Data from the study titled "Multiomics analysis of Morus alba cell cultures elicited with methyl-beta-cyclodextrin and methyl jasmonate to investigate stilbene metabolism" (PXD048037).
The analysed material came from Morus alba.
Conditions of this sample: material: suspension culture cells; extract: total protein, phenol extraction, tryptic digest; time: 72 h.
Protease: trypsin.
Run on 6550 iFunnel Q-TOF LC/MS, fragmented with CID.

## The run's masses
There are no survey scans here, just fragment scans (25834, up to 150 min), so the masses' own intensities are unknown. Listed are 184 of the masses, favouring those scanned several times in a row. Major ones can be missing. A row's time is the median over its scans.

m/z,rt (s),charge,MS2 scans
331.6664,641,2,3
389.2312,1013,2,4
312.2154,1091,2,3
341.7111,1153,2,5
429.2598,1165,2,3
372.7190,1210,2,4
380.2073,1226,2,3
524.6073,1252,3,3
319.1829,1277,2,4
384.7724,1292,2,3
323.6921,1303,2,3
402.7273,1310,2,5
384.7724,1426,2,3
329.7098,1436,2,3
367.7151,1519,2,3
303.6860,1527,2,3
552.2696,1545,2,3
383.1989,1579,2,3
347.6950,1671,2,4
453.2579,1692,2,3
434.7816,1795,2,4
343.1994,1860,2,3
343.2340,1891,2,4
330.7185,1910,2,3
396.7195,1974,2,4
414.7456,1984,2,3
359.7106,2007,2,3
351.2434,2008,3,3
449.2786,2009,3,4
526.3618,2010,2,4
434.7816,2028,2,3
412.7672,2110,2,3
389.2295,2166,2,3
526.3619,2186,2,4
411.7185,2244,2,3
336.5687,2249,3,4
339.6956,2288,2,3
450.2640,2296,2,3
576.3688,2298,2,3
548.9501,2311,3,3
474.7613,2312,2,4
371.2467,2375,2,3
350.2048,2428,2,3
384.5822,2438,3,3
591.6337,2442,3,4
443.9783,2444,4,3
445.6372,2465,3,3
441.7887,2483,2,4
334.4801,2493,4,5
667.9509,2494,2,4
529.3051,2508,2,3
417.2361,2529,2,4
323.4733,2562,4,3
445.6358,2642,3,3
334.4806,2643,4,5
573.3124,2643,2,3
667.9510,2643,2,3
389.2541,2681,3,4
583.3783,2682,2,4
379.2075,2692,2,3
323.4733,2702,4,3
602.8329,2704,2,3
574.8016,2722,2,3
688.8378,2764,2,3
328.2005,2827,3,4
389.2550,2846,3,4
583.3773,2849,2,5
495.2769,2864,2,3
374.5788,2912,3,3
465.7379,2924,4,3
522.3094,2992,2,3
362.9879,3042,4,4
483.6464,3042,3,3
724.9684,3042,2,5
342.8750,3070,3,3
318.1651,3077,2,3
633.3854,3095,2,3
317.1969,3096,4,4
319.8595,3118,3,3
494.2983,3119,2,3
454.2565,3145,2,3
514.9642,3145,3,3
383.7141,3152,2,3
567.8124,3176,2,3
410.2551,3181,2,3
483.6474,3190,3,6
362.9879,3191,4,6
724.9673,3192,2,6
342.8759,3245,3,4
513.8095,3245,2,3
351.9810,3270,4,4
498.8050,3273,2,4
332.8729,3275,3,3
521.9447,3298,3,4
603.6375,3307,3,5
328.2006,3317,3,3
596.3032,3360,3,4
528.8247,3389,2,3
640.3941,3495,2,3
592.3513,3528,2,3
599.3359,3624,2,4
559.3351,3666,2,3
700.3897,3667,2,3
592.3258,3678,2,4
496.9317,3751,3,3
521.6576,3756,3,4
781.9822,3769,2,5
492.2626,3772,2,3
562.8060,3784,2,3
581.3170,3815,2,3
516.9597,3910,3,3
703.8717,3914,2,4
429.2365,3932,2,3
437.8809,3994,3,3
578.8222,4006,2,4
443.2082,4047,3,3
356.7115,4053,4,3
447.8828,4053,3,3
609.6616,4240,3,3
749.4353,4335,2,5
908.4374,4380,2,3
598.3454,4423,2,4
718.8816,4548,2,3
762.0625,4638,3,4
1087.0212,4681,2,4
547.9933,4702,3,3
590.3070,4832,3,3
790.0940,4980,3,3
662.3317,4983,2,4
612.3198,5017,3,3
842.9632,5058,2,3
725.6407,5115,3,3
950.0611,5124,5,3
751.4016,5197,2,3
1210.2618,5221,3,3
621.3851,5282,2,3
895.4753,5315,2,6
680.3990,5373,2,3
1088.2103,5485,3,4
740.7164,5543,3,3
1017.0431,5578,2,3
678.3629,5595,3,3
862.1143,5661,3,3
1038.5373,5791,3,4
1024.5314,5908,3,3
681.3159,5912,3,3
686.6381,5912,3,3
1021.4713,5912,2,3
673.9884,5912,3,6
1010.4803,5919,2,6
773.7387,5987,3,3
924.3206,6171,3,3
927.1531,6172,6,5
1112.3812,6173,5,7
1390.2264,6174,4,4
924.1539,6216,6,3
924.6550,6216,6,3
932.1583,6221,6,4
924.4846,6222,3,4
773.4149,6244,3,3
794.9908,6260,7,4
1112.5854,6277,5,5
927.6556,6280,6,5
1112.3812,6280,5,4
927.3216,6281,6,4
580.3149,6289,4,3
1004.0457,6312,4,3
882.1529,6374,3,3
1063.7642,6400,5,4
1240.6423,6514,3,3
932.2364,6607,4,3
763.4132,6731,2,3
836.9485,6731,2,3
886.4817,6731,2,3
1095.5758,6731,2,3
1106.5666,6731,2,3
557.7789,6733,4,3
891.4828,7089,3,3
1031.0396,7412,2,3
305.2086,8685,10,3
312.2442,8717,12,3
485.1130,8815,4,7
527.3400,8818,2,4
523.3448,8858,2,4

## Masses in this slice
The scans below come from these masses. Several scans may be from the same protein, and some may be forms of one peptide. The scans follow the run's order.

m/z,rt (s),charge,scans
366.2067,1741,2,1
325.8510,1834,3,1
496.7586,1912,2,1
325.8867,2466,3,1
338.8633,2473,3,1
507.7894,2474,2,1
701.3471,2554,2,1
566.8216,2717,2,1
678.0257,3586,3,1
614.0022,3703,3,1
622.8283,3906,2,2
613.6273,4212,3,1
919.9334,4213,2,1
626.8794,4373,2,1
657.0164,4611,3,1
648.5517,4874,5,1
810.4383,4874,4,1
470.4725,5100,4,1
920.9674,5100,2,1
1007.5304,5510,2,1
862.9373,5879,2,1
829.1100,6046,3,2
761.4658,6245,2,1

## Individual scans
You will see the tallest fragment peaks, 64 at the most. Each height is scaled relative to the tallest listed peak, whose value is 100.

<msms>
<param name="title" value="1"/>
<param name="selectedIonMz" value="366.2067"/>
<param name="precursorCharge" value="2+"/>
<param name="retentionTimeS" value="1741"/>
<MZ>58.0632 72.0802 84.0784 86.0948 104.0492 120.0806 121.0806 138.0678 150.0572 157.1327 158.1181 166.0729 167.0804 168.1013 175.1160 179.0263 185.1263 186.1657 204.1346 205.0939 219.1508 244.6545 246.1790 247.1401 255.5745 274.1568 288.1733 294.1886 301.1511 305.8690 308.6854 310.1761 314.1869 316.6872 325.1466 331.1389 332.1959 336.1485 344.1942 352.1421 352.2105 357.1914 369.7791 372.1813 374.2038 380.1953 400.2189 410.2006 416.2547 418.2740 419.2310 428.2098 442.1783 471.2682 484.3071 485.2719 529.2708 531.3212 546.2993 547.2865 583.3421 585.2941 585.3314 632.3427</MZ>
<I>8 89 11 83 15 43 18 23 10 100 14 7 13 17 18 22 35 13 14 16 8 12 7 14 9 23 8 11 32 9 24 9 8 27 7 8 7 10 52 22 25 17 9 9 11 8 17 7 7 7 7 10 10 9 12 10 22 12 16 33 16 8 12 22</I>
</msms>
Interpretation: AEK(carb)GGVK
Assignment confidence: 15%
Runners-up: AEKGGVK(carb) (confidence 10%)
Positional isomers that this scan does not fully resolve.
From: SHSP domain-containing protein (L484_006024, W9QP49, Morus notabilis), if the peptide is right
Peak identities, assuming the first:
ion	m/z
imm. V	72.0802
y2	246.1790
a3	344.1942
b3	372.1813
y5	531.3212
b6	585.2941

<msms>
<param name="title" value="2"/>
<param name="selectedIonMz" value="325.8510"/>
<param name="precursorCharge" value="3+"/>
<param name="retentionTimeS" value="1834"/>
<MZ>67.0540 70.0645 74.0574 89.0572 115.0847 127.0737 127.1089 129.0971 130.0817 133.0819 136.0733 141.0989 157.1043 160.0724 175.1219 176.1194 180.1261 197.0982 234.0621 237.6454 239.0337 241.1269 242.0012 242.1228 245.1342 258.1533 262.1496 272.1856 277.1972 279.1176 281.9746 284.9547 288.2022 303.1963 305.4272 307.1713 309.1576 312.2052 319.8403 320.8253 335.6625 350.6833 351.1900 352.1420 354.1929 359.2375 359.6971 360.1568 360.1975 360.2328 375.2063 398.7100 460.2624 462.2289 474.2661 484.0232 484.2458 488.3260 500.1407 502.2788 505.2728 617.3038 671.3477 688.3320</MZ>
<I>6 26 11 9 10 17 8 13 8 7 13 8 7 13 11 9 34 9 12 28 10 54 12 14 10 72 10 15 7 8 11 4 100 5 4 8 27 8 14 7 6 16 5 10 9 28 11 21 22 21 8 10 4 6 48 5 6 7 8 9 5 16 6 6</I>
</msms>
Interpretation: TRPFDAIR
Assignment confidence: 95%
Runners-up: none
From: Phospho-2-dehydro-3-deoxyheptonate aldolase (L484_012737, W9RWI1, Morus notabilis)
Peak identities:
ion	m/z
imm. P	70.0645
y1	175.1219
y3++	180.1261
b2-NH3	241.1269
b2	258.1533
y2	288.2022
b5++	309.1576
b6-H2O++	335.6625
y6-NH3++	351.1900
y3	359.2375
y6++	359.6971
internal PFD	360.1568
y4	474.2661
b4	502.2788
b5	617.3038
b6	688.3320

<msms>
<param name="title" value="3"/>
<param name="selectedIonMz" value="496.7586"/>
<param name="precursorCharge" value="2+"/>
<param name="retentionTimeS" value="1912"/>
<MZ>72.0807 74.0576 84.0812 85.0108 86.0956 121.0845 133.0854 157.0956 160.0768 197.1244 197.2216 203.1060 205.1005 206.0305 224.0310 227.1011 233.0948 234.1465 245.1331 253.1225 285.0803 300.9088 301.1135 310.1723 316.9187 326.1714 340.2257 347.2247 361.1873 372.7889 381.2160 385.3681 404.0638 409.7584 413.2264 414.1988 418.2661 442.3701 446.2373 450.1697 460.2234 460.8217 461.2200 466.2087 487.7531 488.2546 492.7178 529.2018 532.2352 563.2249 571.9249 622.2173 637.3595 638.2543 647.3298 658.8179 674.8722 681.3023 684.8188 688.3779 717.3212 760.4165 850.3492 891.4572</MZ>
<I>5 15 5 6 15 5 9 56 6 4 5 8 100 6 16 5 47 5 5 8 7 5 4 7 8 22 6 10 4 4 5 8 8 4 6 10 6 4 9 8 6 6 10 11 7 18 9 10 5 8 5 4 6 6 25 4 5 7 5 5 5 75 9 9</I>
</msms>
Interpretation: TMINDAISK
Assignment confidence: 99%
Runners-up: none
From: Mitochondrial import receptor subunit TOM20 (L484_001647, W9SL37, Morus notabilis)
Peak identities:
ion	m/z
imm. K-NH3	84.0812
imm. L/I	86.0956
a2	205.1005
b2	233.0948
y2	234.1465
internal MI	245.1331
internal NDA	301.1135
y3	347.2247
internal INDA	414.1988
y4	418.2661
y8++	446.2373
b4	460.2234
prec-H2O++	487.7531
y6	647.3298
y7	760.4165
y8	891.4572

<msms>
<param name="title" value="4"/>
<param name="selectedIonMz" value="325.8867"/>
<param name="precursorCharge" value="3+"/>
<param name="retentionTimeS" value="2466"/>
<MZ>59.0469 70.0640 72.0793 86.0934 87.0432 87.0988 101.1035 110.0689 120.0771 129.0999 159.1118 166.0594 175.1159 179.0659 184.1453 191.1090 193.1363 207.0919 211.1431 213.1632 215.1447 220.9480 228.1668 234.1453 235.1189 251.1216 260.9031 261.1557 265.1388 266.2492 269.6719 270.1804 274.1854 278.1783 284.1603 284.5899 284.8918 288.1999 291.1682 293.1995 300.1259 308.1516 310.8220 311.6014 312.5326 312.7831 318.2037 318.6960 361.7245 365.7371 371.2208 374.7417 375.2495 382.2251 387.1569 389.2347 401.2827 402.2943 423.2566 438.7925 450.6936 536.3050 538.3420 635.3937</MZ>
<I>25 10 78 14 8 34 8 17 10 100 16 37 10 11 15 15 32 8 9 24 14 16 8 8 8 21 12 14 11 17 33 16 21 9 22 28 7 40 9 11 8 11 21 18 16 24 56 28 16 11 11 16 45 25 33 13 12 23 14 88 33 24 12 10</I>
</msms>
Interpretation: VKLPHLIR
Assignment confidence: 99%
Runners-up: none
From: Phospho-2-dehydro-3-deoxyheptonate aldolase (L484_012737, W9RWI1, Morus notabilis)
Peak identities:
ion	m/z
imm. P	70.0640
imm. V	72.0793
imm. L/I	86.0934
imm. H	110.0689
y1	175.1159
b2-NH3	211.1431
b2	228.1668
y4-NH3++	261.1557
y4++	269.6719
y2	288.1999
y5++	318.2037
y6++	374.7417
y3	401.2827
y7++	438.7925
y4	538.3420
y5	635.3937

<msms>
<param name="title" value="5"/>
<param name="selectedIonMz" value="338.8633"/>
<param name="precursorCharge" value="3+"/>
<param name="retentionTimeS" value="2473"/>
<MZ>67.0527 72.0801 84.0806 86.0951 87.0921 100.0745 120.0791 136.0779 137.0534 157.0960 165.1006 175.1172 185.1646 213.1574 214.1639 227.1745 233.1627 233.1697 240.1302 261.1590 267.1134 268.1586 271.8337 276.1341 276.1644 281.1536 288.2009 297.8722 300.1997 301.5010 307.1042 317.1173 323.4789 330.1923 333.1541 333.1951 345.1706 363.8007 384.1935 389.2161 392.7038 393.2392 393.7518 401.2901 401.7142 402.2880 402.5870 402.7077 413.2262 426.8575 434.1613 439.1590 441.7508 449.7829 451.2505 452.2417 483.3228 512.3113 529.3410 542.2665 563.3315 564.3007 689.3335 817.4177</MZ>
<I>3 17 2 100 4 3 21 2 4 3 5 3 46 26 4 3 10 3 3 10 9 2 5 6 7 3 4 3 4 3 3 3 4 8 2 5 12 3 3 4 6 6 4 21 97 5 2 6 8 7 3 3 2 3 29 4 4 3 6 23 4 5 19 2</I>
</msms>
Interpretation: LVLFEHTR
Assignment confidence: 99%
Runners-up: none
From: Mitochondrial import receptor subunit TOM20 (L484_001647, W9SL37, Morus notabilis)
Peak identities:
ion	m/z
imm. V	72.0801
imm. L/I	86.0951
imm. F	120.0791
y1	175.1172
a2	185.1646
b2	213.1574
internal LF-CO	233.1627
internal LF	261.1590
y2	276.1644
y5++	345.1706
y6-H2O++	392.7038
y6++	401.7142
y3	413.2262
y7++	451.2505
y4	542.2665
y5	689.3335

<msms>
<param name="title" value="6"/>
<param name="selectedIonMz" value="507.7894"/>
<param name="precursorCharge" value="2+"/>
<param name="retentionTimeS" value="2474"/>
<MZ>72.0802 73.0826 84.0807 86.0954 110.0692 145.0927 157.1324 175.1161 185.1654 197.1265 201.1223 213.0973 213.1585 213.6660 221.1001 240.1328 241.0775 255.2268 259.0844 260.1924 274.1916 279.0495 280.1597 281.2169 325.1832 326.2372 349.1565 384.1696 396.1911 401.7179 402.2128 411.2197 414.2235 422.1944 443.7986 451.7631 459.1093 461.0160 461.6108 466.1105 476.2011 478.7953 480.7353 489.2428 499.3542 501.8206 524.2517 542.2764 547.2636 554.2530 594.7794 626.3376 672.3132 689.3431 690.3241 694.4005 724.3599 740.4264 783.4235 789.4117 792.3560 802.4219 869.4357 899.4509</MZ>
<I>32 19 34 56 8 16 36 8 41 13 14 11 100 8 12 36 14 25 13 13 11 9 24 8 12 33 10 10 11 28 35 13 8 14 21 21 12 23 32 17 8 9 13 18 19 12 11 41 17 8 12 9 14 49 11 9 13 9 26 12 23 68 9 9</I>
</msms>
Same neutral mass as scan 5, at another charge and at about the same time. Shared peaks include scan 5's b2, y1, y4, y5 and y6++.
Interpretation: LVLFEHTR
Assignment confidence: 98%
Runners-up: none
From: Mitochondrial import receptor subunit TOM20 (L484_001647, W9SL37, Morus notabilis)
Peak identities:
ion	m/z
imm. V	72.0802
imm. L/I	86.0954
imm. H	110.0692
y1	175.1161
a2	185.1654
b2	213.1585
y3-NH3	396.1911
y6++	401.7179
y4-H2O	524.2517
y4	542.2764
y5-NH3	672.3132
y5	689.3431
y6	802.4219

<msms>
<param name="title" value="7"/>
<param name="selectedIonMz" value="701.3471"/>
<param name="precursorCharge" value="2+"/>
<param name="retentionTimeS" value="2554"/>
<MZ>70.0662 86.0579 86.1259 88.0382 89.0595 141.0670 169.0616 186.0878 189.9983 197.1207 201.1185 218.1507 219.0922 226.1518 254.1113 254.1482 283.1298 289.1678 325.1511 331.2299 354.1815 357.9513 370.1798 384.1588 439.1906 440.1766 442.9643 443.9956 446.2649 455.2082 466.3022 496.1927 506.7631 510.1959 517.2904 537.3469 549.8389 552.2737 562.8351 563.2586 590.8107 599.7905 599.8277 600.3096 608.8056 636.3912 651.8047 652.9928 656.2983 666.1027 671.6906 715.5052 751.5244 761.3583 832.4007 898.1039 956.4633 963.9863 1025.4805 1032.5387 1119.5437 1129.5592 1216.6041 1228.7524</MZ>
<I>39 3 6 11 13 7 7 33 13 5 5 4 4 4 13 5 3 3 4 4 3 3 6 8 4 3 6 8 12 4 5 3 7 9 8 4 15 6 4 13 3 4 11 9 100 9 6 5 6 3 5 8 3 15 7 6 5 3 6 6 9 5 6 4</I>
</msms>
Interpretation: ANPSSLAEDADLAK
Assignment confidence: 99%
Runners-up: none
From: Short-chain dehydrogenase TIC 32 (L484_024263, W9QPK6, Morus notabilis)
Peak identities:
ion	m/z
imm. P	70.0662
imm. D	88.0382
b2-NH3	169.0616
b2	186.0878
y2	218.1507
y3	331.2299
b5-H2O	439.1906
b5-NH3	440.1766
y4	446.2649
y5	517.2904
b6-H2O	552.2737
y12-H2O++	599.7905
y12++	608.8056
y7	761.3583
y8	832.4007
y10	1032.5387
y11	1119.5437
y12	1216.6041

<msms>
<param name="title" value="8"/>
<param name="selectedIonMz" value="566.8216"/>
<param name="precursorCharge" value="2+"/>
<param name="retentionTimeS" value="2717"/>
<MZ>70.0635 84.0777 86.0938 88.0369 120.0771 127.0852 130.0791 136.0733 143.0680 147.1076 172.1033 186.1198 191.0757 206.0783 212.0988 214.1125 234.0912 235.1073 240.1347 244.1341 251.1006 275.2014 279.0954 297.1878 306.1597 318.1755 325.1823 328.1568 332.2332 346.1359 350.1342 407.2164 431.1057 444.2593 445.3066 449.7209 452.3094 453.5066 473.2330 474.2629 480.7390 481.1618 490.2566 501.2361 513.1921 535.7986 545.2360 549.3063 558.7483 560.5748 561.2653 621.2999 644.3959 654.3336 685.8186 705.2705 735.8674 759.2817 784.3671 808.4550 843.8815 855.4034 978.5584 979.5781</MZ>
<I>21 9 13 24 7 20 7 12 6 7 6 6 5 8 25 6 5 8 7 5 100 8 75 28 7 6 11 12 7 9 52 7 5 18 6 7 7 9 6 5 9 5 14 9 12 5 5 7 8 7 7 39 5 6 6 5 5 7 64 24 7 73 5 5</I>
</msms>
Interpretation: GPGLFSEIGKK
Assignment confidence: 90%
Runners-up: none
From: Mitochondrial outer membrane protein porin 2 (L484_009397, W9RIY9, Morus notabilis)
Peak identities:
ion	m/z
imm. P	70.0635
imm. L/I	86.0938
imm. F	120.0771
a2	127.0852
b3	212.0988
y2	275.2014
a4	297.1878
b4	325.1823
y3	332.2332
y4	445.3066
y7	808.4550
y9	978.5584

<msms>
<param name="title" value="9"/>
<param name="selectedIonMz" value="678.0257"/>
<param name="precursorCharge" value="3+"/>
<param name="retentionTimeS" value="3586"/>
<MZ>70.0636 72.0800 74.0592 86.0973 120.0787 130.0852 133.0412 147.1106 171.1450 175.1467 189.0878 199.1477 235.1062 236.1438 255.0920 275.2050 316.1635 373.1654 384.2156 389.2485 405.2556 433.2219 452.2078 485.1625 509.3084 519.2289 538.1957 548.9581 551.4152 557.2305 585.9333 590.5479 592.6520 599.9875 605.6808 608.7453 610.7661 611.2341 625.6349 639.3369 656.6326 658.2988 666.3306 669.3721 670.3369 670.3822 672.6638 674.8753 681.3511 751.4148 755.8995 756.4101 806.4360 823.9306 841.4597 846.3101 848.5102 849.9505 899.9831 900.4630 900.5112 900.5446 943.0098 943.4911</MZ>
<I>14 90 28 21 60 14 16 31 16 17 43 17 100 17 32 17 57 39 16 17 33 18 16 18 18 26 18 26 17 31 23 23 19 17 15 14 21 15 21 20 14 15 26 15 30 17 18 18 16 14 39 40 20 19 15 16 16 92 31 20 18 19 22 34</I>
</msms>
Interpretation: FSVSTYSDAGVALTSTAVKK
Assignment confidence: 90%
Runners-up: none
From: Mitochondrial outer membrane protein porin 2 (L484_009397, W9RIY9, Morus notabilis)
Peak identities:
ion	m/z
imm. V	72.0800
y1++	74.0592
imm. L/I	86.0973
imm. F	120.0787
y1-NH3	130.0852
y1	147.1106
b2	235.1062
y2	275.2050
b3-H2O	316.1635
y10++	509.3084
y18+++	599.9875
y15++	755.8995
y16++	806.4360
y17++	849.9505
y9-H2O	900.5446
y19++	943.0098
b19++	943.4911

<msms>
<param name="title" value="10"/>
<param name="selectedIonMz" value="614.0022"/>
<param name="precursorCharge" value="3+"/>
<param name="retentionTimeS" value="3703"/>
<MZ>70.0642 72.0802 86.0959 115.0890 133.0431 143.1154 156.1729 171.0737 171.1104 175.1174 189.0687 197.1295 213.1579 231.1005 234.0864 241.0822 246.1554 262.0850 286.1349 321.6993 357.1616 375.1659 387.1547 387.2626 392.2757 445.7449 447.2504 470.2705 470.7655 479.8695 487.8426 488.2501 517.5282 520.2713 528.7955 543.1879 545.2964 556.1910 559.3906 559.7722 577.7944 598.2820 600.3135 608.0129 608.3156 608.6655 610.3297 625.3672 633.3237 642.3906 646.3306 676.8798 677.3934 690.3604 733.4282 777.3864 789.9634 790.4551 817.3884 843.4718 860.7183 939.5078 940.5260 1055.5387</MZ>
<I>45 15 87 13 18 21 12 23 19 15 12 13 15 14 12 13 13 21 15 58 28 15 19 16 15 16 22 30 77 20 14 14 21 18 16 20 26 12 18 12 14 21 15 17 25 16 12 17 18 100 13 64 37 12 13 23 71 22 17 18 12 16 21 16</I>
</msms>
Interpretation: C(cam)TILPQEDKIPAIVSR
Assignment confidence: 90%
Runners-up: none
From: alanine transaminase (L484_017993, W9RA79, Morus notabilis)
Peak identities:
ion	m/z
imm. P	70.0642
imm. V	72.0802
imm. L/I	86.0959
a1	133.0431
y1	175.1174
internal IV	213.1579
a2	234.0864
b2	262.0850
y6++	321.6993
b3-H2O	357.1616
b3	375.1659
b4	488.2501
internal PQEDK	598.2820
y6-NH3	625.3672
y6	642.3906
y12++	676.8798
y13++	733.4282
y14++	789.9634

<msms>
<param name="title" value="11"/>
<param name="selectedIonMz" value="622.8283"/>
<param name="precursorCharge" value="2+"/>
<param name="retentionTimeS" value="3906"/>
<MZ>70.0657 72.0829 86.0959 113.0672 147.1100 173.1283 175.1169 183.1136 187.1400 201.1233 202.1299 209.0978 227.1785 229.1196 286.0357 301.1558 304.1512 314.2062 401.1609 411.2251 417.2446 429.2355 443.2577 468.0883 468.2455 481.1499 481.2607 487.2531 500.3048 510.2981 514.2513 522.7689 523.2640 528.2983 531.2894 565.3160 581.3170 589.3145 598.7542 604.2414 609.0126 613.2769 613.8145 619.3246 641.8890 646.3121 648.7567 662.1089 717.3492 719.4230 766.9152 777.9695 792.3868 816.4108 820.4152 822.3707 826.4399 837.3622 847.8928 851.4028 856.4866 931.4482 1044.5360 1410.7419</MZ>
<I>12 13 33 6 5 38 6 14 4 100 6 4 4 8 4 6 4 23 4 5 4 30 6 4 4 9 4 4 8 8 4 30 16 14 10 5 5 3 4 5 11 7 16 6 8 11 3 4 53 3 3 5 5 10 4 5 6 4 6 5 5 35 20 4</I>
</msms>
Interpretation: SLLDVADNLER
Assignment confidence: 99%
Runners-up: none
From: Mitochondrial pyruvate carrier (L484_012453, W9R8X9, Morus notabilis)
Peak identities:
ion	m/z
imm. V	72.0829
imm. L/I	86.0959
a2	173.1283
y1	175.1169
b2-H2O	183.1136
b2	201.1233
internal LD	229.1196
b3	314.2062
b4-H2O	411.2251
y3	417.2446
b4	429.2355
a5	500.3048
b5-H2O	510.2981
y9-NH3++	514.2513
y9++	522.7689
b5	528.2983
y4	531.2894
prec-H2O++	613.8145
y5	646.3121
y6	717.3492
y7	816.4108
y8	931.4482
y9	1044.5360

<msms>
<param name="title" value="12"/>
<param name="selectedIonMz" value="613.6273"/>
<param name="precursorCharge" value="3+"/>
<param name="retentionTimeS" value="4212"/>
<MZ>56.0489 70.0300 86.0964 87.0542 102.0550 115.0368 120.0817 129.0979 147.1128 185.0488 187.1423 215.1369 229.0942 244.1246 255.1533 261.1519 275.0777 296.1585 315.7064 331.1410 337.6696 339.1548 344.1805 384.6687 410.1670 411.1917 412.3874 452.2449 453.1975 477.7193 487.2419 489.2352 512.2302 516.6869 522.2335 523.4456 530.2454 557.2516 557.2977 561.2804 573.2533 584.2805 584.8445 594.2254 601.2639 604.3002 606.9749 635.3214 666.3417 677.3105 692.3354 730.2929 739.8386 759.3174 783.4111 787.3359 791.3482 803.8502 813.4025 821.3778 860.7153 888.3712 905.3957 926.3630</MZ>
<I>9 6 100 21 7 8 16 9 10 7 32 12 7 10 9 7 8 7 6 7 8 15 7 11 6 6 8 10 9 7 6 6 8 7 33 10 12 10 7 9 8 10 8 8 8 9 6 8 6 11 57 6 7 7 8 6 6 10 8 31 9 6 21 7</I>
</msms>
Interpretation: TLEDAFNNLEGITC(cam)NK
Assignment confidence: 99%
Runners-up: none
From: alanine transaminase (L484_017993, W9RA79, Morus notabilis)
Peak identities:
ion	m/z
imm. L/I	86.0964
imm. N	87.0542
imm. E	102.0550
imm. F	120.0817
y1	147.1128
a2	187.1423
b2	215.1369
internal NN	229.0942
y2-NH3	244.1246
y2	261.1519
internal C(cam)N	275.0777
y6-H2O++	337.6696
b3	344.1805
y7++	411.1917
b5-H2O	512.2302
y4	522.2335
b5	530.2454
y10-NH3++	573.2533
y5	635.3214
b6	677.3105
y6	692.3354
y13-NH3++	739.8386
b7	791.3482
y14-H2O++	803.8502
y7	821.3778
b8-NH3	888.3712
b8	905.3957

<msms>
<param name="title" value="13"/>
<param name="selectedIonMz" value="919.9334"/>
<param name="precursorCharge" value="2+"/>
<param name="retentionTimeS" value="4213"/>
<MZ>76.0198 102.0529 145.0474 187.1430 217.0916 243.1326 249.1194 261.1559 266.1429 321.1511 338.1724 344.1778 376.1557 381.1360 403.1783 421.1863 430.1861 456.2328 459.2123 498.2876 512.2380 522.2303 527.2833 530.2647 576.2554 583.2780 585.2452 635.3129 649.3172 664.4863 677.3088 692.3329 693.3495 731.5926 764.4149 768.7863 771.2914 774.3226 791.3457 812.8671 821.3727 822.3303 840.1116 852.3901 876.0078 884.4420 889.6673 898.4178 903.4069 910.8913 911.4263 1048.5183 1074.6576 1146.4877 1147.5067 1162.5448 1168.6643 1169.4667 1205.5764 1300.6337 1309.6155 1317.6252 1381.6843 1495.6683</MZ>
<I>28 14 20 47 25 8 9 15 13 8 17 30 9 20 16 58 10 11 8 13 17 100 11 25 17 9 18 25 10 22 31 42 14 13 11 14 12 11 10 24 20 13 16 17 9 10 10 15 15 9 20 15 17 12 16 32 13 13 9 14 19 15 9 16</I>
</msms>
The same neutral mass as scan 12, in a different charge state and at about the same time. Shared peaks include that scan's b3, b6, b7, y2, y4, y5, y6 and y7.
Interpretation: TLEDAFNNLEGITC(cam)NK
Assignment confidence: 99%
Runners-up: none
From: alanine transaminase (L484_017993, W9RA79, Morus notabilis)
Peak identities:
ion	m/z
imm. E	102.0529
a2	187.1430
internal LE	243.1326
y2	261.1559
b3	344.1778
internal FNN	376.1557
y3	421.1863
b4	459.2123
b5-H2O	512.2380
y4	522.2303
y5	635.3129
a6	649.3172
b6	677.3088
y6	692.3329
b7-NH3	774.3226
b7	791.3457
y14++	812.8671
y7	821.3727
prec-NH3++	911.4263
y9	1048.5183
b10	1147.5067
y10	1162.5448
y11	1309.6155
b12	1317.6252
y13	1495.6683

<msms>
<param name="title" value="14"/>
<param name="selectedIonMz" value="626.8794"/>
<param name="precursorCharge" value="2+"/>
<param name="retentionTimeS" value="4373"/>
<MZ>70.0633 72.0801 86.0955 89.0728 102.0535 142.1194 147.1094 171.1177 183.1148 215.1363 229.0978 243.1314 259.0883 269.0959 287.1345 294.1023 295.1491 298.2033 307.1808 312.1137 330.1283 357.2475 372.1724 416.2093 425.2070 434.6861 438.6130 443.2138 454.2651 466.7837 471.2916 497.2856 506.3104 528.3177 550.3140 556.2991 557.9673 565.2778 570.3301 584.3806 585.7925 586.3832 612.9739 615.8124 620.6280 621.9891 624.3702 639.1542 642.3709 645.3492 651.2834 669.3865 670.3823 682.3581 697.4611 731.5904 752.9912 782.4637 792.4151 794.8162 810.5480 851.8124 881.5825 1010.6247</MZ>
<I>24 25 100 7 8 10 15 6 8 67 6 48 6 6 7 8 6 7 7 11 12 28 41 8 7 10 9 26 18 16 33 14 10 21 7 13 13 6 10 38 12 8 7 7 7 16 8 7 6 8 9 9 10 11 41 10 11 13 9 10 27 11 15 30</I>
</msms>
Interpretation: LEEALLINPLK
Assignment confidence: 99%
Runners-up: none
From: Mitochondrial import receptor subunit TOM20 (L484_001647, W9SL37, Morus notabilis)
Peak identities:
ion	m/z
imm. P	70.0633
imm. L/I	86.0955
imm. E	102.0535
a2	215.1363
b2	243.1314
internal EEA	330.1283
y3	357.2475
b3	372.1724
b4-H2O	425.2070
b4	443.2138
y4-NH3	454.2651
y4	471.2916
b5	556.2991
y10++	570.3301
y5	584.3806
b6	669.3865
y6	697.4611
b7	782.4637
y7	810.5480
y8	881.5825
y9	1010.6247

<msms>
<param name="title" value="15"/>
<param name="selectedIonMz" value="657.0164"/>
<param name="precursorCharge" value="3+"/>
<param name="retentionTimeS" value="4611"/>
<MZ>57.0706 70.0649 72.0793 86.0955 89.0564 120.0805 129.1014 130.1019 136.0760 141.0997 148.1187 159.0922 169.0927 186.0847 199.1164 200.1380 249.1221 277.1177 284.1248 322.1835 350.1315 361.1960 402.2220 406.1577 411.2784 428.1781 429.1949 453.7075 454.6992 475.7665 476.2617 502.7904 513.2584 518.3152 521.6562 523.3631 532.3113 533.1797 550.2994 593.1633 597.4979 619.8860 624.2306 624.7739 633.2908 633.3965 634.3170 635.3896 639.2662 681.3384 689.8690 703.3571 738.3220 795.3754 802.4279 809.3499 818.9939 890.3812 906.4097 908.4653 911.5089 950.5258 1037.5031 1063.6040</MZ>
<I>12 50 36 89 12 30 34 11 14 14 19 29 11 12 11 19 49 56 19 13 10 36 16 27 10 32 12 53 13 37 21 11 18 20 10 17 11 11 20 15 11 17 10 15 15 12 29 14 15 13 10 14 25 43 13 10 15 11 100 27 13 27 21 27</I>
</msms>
Interpretation: KAPILPTNDLPADFDWR
Assignment confidence: 99%
Runners-up: none
From: Cysteine proteinase 15A (L484_019413, W9S1N3, Morus notabilis)
Peak identities:
ion	m/z
imm. P	70.0649
imm. L/I	86.0955
imm. F	120.0805
imm. W	159.0922
b2	200.1380
internal PAD	284.1248
y2	361.1960
internal PTND	428.1781
y7++	453.7075
b9++	475.7665
b5	523.3631
b10++	532.3113
y10++	624.7739
y5	738.3220
y6	809.3499
y7	906.4097
b9	950.5258
b10	1063.6040

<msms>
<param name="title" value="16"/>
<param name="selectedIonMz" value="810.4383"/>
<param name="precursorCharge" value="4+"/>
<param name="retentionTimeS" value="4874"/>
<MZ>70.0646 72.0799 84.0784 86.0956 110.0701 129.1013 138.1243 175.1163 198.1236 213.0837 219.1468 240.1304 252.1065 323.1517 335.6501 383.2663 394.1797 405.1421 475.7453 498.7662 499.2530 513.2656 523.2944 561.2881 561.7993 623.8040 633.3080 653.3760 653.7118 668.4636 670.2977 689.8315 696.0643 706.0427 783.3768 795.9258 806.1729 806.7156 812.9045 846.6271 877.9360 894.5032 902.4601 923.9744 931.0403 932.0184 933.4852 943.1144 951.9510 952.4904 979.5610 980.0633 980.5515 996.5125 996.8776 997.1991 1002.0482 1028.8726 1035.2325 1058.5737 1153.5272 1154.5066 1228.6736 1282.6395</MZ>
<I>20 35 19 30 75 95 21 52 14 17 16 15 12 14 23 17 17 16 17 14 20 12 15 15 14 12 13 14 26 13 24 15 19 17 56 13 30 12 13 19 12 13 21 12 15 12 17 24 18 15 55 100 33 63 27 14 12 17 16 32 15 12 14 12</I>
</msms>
Interpretation: HNAAFELPDASKPPGTVAIVLKPGYVLYDR
Assignment confidence: 90%
Runners-up: none
From: Mitochondrial pyruvate carrier (L484_012453, W9R8X9, Morus notabilis)
Peak identities:
ion	m/z
imm. P	70.0646
imm. V	72.0799
imm. L/I	86.0956
imm. H	110.0701
y1	175.1163
b2	252.1065
b3	323.1517
b6++	335.6501
internal VAIV	383.2663
b4	394.1797
internal PDASK	499.2530
y18+++	653.3760
y18+++ isotope	653.7118
b6	670.2977
b13++	689.8315
y19+++	696.0643
b7	783.3768
prec-NH3++++	806.1729
b18++	902.4601
y17++	931.0403
y18++	979.5610
y18++ isotope	980.0633
b11	1153.5272
y23++	1228.6736

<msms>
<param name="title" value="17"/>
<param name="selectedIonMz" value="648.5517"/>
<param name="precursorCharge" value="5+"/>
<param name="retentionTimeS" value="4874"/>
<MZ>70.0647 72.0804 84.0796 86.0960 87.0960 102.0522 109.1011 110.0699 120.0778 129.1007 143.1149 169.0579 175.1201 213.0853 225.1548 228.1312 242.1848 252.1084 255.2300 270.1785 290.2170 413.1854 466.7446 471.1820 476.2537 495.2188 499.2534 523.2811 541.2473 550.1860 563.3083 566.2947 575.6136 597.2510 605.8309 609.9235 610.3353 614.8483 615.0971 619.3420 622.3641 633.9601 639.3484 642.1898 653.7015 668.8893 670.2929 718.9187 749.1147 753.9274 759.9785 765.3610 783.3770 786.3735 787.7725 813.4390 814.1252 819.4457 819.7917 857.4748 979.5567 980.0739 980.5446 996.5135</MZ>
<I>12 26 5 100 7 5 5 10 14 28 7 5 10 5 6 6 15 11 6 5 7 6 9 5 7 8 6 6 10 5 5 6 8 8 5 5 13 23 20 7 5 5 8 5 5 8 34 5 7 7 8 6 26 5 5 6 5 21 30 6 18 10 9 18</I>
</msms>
Same neutral mass as scan 16, at another charge and at about the same time. The peaks in common include that scan's b2, b6, b7, y1 and y18++.
Interpretation: HNAAFELPDASKPPGTVAIVLKPGYVLYDR
Assignment confidence: 90%
Runners-up: none
From: Mitochondrial pyruvate carrier (L484_012453, W9R8X9, Morus notabilis)
Peak identities:
ion	m/z
imm. P	70.0647
imm. V	72.0804
imm. K-NH3	84.0796
imm. L/I	86.0960
imm. H	110.0699
imm. F	120.0778
y1	175.1201
internal PD	213.0853
internal LK	242.1848
b2	252.1084
internal PDASK	499.2534
b5	541.2473
y4	566.2947
b6	670.2929
y13++	753.9274
b7-H2O	765.3610
b7	783.3770
y23+++	819.4457
y18++	979.5567

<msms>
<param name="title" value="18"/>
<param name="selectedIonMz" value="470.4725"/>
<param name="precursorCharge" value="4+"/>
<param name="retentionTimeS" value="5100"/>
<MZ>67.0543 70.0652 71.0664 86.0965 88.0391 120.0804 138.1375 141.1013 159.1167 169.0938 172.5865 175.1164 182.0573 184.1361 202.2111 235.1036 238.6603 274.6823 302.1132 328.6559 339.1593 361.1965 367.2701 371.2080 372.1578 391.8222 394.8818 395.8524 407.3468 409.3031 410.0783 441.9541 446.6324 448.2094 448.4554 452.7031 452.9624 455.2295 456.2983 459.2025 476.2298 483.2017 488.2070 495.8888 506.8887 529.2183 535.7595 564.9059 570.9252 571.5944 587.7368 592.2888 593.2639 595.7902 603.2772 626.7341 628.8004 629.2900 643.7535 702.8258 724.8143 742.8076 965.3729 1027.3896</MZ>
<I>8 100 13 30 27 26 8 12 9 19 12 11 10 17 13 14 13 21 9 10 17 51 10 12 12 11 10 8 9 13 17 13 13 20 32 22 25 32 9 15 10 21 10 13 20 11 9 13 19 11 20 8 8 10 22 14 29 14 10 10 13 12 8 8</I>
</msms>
Interpretation: APILPTNDLPADFDWR, carrying a calcium ion in place of two protons (+37.947 Da) at an undetermined site
Assignment confidence: 40%
Runners-up: none
From: Cysteine proteinase 15A (L484_019413, W9S1N3, Morus notabilis), if the peptide is right
Peak identities:
ion	m/z
imm. P	70.0652
imm. L/I	86.0965
imm. D	88.0391
imm. F	120.0804
a2	141.1013
b2	169.0938
y2-NH3++	172.5865
y1	175.1164
y2	361.1965
y3-NH3	459.2025
y3	476.2298
y8++	529.2183
y10++	643.7535
y12++	742.8076

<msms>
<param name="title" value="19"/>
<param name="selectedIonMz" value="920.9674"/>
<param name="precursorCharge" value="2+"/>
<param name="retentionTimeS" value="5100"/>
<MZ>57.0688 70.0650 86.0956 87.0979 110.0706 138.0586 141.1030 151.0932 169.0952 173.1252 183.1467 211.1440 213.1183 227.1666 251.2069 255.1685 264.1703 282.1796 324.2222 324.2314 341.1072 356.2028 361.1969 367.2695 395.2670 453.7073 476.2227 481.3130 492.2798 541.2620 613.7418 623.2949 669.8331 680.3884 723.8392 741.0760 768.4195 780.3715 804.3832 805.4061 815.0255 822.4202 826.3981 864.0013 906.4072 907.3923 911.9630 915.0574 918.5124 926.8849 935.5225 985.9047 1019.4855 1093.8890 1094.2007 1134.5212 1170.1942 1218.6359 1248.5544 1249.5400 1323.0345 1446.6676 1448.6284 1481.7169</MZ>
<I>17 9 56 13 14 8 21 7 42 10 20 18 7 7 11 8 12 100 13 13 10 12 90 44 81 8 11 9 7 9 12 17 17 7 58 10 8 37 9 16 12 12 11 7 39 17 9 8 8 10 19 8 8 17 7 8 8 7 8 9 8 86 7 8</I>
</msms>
Against scan 15, this peptide measures about 128.11 Da lighter. Shared peaks include that scan's y2 and y7. Shifted by that mass: that scan's b9 to 822.4202 (b8 here).
Interpretation: APILPTNDLPADFDWR
Assignment confidence: 99%
Runners-up: none
From: Cysteine proteinase 15A (L484_019413, W9S1N3, Morus notabilis)
Peak identities:
ion	m/z
imm. P	70.0650
imm. L/I	86.0956
imm. L/I isotope	87.0979
a2	141.1030
b2	169.0952
internal PI-CO	183.1467
internal PI	211.1440
b3-H2O	264.1703
b3	282.1796
y2	361.1969
a4	367.2695
b4	395.2670
y3	476.2227
internal PTNDL	541.2620
y4	623.2949
y12++	723.8392
y13++	780.3715
b8-NH3	805.4061
b8	822.4202
y7	906.4072
prec-H2O++	911.9630
b9	935.5225
y8	1019.4855
y9	1134.5212
b12	1218.6359
y10	1248.5544
y12	1446.6676

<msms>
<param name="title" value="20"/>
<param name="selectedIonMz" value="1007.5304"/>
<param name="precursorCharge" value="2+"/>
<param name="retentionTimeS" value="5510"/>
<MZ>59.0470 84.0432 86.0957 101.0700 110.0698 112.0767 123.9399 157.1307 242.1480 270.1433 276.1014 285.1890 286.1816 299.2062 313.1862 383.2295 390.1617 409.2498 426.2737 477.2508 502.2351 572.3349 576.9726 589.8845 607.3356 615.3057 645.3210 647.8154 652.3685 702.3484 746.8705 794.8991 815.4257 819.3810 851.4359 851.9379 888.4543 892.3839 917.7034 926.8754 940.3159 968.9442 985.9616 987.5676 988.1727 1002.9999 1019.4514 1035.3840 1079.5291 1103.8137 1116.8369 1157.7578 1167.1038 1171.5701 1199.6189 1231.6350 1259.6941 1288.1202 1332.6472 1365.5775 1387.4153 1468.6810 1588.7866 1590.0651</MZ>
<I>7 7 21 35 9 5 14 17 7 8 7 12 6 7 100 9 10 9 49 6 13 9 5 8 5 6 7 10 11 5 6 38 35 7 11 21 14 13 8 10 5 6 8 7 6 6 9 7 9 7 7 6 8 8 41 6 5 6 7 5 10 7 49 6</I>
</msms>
Interpretation: ALQLPEYPDAAELESVLR
Assignment confidence: 60%
Runners-up: none
From: Phospho-2-dehydro-3-deoxyheptonate aldolase (L484_012737, W9RWI1, Morus notabilis), if the peptide is right
Peak identities:
ion	m/z
imm. E-H2O	84.0432
imm. L/I	86.0957
imm. Q	101.0700
a2	157.1307
internal LQ	242.1480
a3	285.1890
b3	313.1862
b4-NH3	409.2498
b4	426.2737
b6	652.3685
y14++	794.8991
b7	815.4257
y15++	851.4359
y15++ isotope	851.9379
y11	1199.6189
y14	1588.7866

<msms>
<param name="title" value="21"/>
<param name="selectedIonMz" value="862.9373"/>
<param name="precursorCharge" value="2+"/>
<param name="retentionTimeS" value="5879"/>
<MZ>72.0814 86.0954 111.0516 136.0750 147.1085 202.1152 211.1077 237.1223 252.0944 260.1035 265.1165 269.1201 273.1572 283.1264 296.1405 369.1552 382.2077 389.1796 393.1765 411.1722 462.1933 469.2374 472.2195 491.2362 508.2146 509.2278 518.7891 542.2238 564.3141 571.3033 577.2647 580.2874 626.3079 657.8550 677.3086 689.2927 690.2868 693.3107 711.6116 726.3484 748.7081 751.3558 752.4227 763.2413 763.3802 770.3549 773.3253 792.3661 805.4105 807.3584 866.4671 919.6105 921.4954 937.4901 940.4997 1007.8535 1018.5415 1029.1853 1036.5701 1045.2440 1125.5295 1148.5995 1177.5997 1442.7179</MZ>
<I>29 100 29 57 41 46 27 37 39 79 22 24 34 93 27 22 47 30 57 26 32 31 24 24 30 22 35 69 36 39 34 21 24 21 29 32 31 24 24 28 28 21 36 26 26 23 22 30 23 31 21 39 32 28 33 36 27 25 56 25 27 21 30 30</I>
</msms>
Interpretation: NGPLSIGINAVFMQTY
Assignment confidence: 99%
Runners-up: none
From: Cysteine proteinase 15A (L484_019413, W9S1N3, Morus notabilis)
Peak identities:
ion	m/z
imm. V	72.0814
imm. L/I	86.0954
imm. Y	136.0750
b3-NH3	252.0944
y2-H2O	265.1165
b3	269.1201
y2	283.1264
b4	382.2077
y3-H2O	393.1765
b5	469.2374
internal FMQT	508.2146
y4	542.2238
b6-H2O	564.3141
y5	689.2927
b8	752.4227
y6-H2O	770.3549
b9	866.4671
b11	1036.5701
y10-H2O	1125.5295

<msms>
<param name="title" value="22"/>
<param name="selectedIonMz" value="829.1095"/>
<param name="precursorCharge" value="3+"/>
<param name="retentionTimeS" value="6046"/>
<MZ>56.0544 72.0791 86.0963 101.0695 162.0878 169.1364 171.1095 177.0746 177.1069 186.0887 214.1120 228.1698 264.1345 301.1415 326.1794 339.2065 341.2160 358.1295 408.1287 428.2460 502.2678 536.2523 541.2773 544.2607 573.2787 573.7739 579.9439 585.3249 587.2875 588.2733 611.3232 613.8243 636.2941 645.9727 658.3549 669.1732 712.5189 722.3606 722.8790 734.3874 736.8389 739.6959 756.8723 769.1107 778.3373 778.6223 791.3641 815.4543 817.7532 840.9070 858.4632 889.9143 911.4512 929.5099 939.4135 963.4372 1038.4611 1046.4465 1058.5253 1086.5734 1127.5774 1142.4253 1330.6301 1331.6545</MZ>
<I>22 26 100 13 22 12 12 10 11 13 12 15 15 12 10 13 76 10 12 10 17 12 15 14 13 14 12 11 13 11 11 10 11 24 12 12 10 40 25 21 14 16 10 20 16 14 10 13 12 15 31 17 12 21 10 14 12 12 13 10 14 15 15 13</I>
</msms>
Interpretation: VASVNLC(cam)SNISGQILASLVMSPPK
Assignment confidence: 90%
Runners-up: none
From: alanine transaminase (L484_017993, W9RA79, Morus notabilis)
Peak identities:
ion	m/z
imm. V	72.0791
imm. L/I	86.0963
imm. Q	101.0695
b2	171.1095
b4-H2O	339.2065
y3	341.2160
y4	428.2460
y5-H2O	541.2773
y6	658.3549
y8	858.4632
y9	929.5099
b10	1058.5253
b13	1330.6301

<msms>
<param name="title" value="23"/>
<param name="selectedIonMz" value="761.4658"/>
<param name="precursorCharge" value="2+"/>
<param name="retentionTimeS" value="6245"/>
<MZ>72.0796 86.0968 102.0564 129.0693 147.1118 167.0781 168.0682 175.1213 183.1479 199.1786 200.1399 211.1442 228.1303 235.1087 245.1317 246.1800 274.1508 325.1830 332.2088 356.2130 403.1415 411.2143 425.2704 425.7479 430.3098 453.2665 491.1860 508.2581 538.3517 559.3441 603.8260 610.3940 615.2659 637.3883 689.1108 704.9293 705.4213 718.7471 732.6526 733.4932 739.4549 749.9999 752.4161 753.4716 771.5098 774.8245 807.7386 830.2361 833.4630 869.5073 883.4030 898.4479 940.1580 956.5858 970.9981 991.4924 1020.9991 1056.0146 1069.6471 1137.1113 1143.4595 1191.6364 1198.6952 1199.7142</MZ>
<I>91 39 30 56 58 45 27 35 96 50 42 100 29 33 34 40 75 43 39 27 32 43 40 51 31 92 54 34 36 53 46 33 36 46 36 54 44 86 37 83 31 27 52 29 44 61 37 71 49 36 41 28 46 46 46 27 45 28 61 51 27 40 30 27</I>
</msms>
Interpretation: LPIELANLVEIAVK
Assignment confidence: 99%
Runners-up: none
From: Nudix hydrolase 2 (L484_014253, W9SC18, Morus notabilis)
Peak identities:
ion	m/z
imm. V	72.0796
imm. L/I	86.0968
y1	147.1118
a2	183.1479
b2	211.1442
y2	246.1800
y4	430.3098
b4	453.2665
y5	559.3441
b6	637.3883
y13++	704.9293
y7	771.5098
y9	956.5858
y10	1069.6471
y11	1198.6952

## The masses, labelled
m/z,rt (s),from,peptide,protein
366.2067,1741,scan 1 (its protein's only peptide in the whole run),AEK(carb)GGVK (only a guess),"SHSP domain-containing protein (W9QP49), if the peptide is right (rests on one peptide)"
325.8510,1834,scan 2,TRPFDAIR,Phospho-2-dehydro-3-deoxyheptonate aldolase (W9RWI1)
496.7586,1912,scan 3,TMINDAISK,Mitochondrial import receptor subunit TOM20 (W9SL37)
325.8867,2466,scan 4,VKLPHLIR,Phospho-2-dehydro-3-deoxyheptonate aldolase (W9RWI1)
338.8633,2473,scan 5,LVLFEHTR,Mitochondrial import receptor subunit TOM20 (W9SL37)
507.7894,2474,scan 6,LVLFEHTR,Mitochondrial import receptor subunit TOM20 (W9SL37)
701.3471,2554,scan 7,ANPSSLAEDADLAK,Short-chain dehydrogenase TIC 32 (W9QPK6)
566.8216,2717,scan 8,GPGLFSEIGKK,Mitochondrial outer membrane protein porin 2 (W9RIY9)
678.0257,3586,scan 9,FSVSTYSDAGVALTSTAVKK,Mitochondrial outer membrane protein porin 2 (W9RIY9)
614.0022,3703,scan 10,C(cam)TILPQEDKIPAIVSR,alanine transaminase (W9RA79)
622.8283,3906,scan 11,SLLDVADNLER,Mitochondrial pyruvate carrier (W9R8X9)
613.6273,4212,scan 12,TLEDAFNNLEGITC(cam)NK,alanine transaminase (W9RA79)
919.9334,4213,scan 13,TLEDAFNNLEGITC(cam)NK,alanine transaminase (W9RA79)
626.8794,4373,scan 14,LEEALLINPLK,Mitochondrial import receptor subunit TOM20 (W9SL37)
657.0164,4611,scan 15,KAPILPTNDLPADFDWR,Cysteine proteinase 15A (W9S1N3)
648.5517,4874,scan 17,HNAAFELPDASKPPGTVAIVLKPGYVLYDR,Mitochondrial pyruvate carrier (W9R8X9)
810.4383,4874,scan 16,HNAAFELPDASKPPGTVAIVLKPGYVLYDR,Mitochondrial pyruvate carrier (W9R8X9)
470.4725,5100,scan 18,"APILPTNDLPADFDWR, carrying a calcium ion in place of two protons (+37.947 Da) at an undetermined site (only a guess)","Cysteine proteinase 15A (W9S1N3), if the peptide is right"
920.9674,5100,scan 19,APILPTNDLPADFDWR,Cysteine proteinase 15A (W9S1N3)
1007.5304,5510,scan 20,ALQLPEYPDAAELESVLR (uncertain),"Phospho-2-dehydro-3-deoxyheptonate aldolase (W9RWI1), if the peptide is right"
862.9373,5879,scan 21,NGPLSIGINAVFMQTY,Cysteine proteinase 15A (W9S1N3)
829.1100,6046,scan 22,VASVNLC(cam)SNISGQILASLVMSPPK,alanine transaminase (W9RA79)
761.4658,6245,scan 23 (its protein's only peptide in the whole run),LPIELANLVEIAVK,Nudix hydrolase 2 (W9SC18) (rests on one peptide)

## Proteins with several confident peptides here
- Scans 2 and 4: 2 peptides of Phospho-2-dehydro-3-deoxyheptonate aldolase (L484_012737, W9RWI1, Morus notabilis). These scans cover residues 418-425 and 454-461 of its 550 residues. Scan 20 may belong here too.
- Scans 3, 5, 6 and 14: 3 peptides of Mitochondrial import receptor subunit TOM20 (L484_001647, W9SL37, Morus notabilis). These scans cover residues 11-18 and 56-75 of its 203 residues.
- Scans 8 and 9: 2 peptides of Mitochondrial outer membrane protein porin 2 (L484_009397, W9RIY9, Morus notabilis). These scans cover residues 4-14 and 29-48 of its 276 residues.
- Scans 10, 12, 13 and 22: 3 peptides of alanine transaminase (L484_017993, W9RA79, Morus notabilis). These scans cover residues 383-406, 432-447 and 508-523 of its 537 residues.
- Scans 11, 16 and 17: 2 peptides of Mitochondrial pyruvate carrier (L484_012453, W9R8X9, Morus notabilis). These scans cover residues 282-292 and 355-384 of its 405 residues.
- Scans 15, 19 and 21: 3 peptides of Cysteine proteinase 15A (L484_019413, W9S1N3, Morus notabilis). These scans cover residues 126-142 and 270-285 of its 372 residues. Scan 18 may belong here too.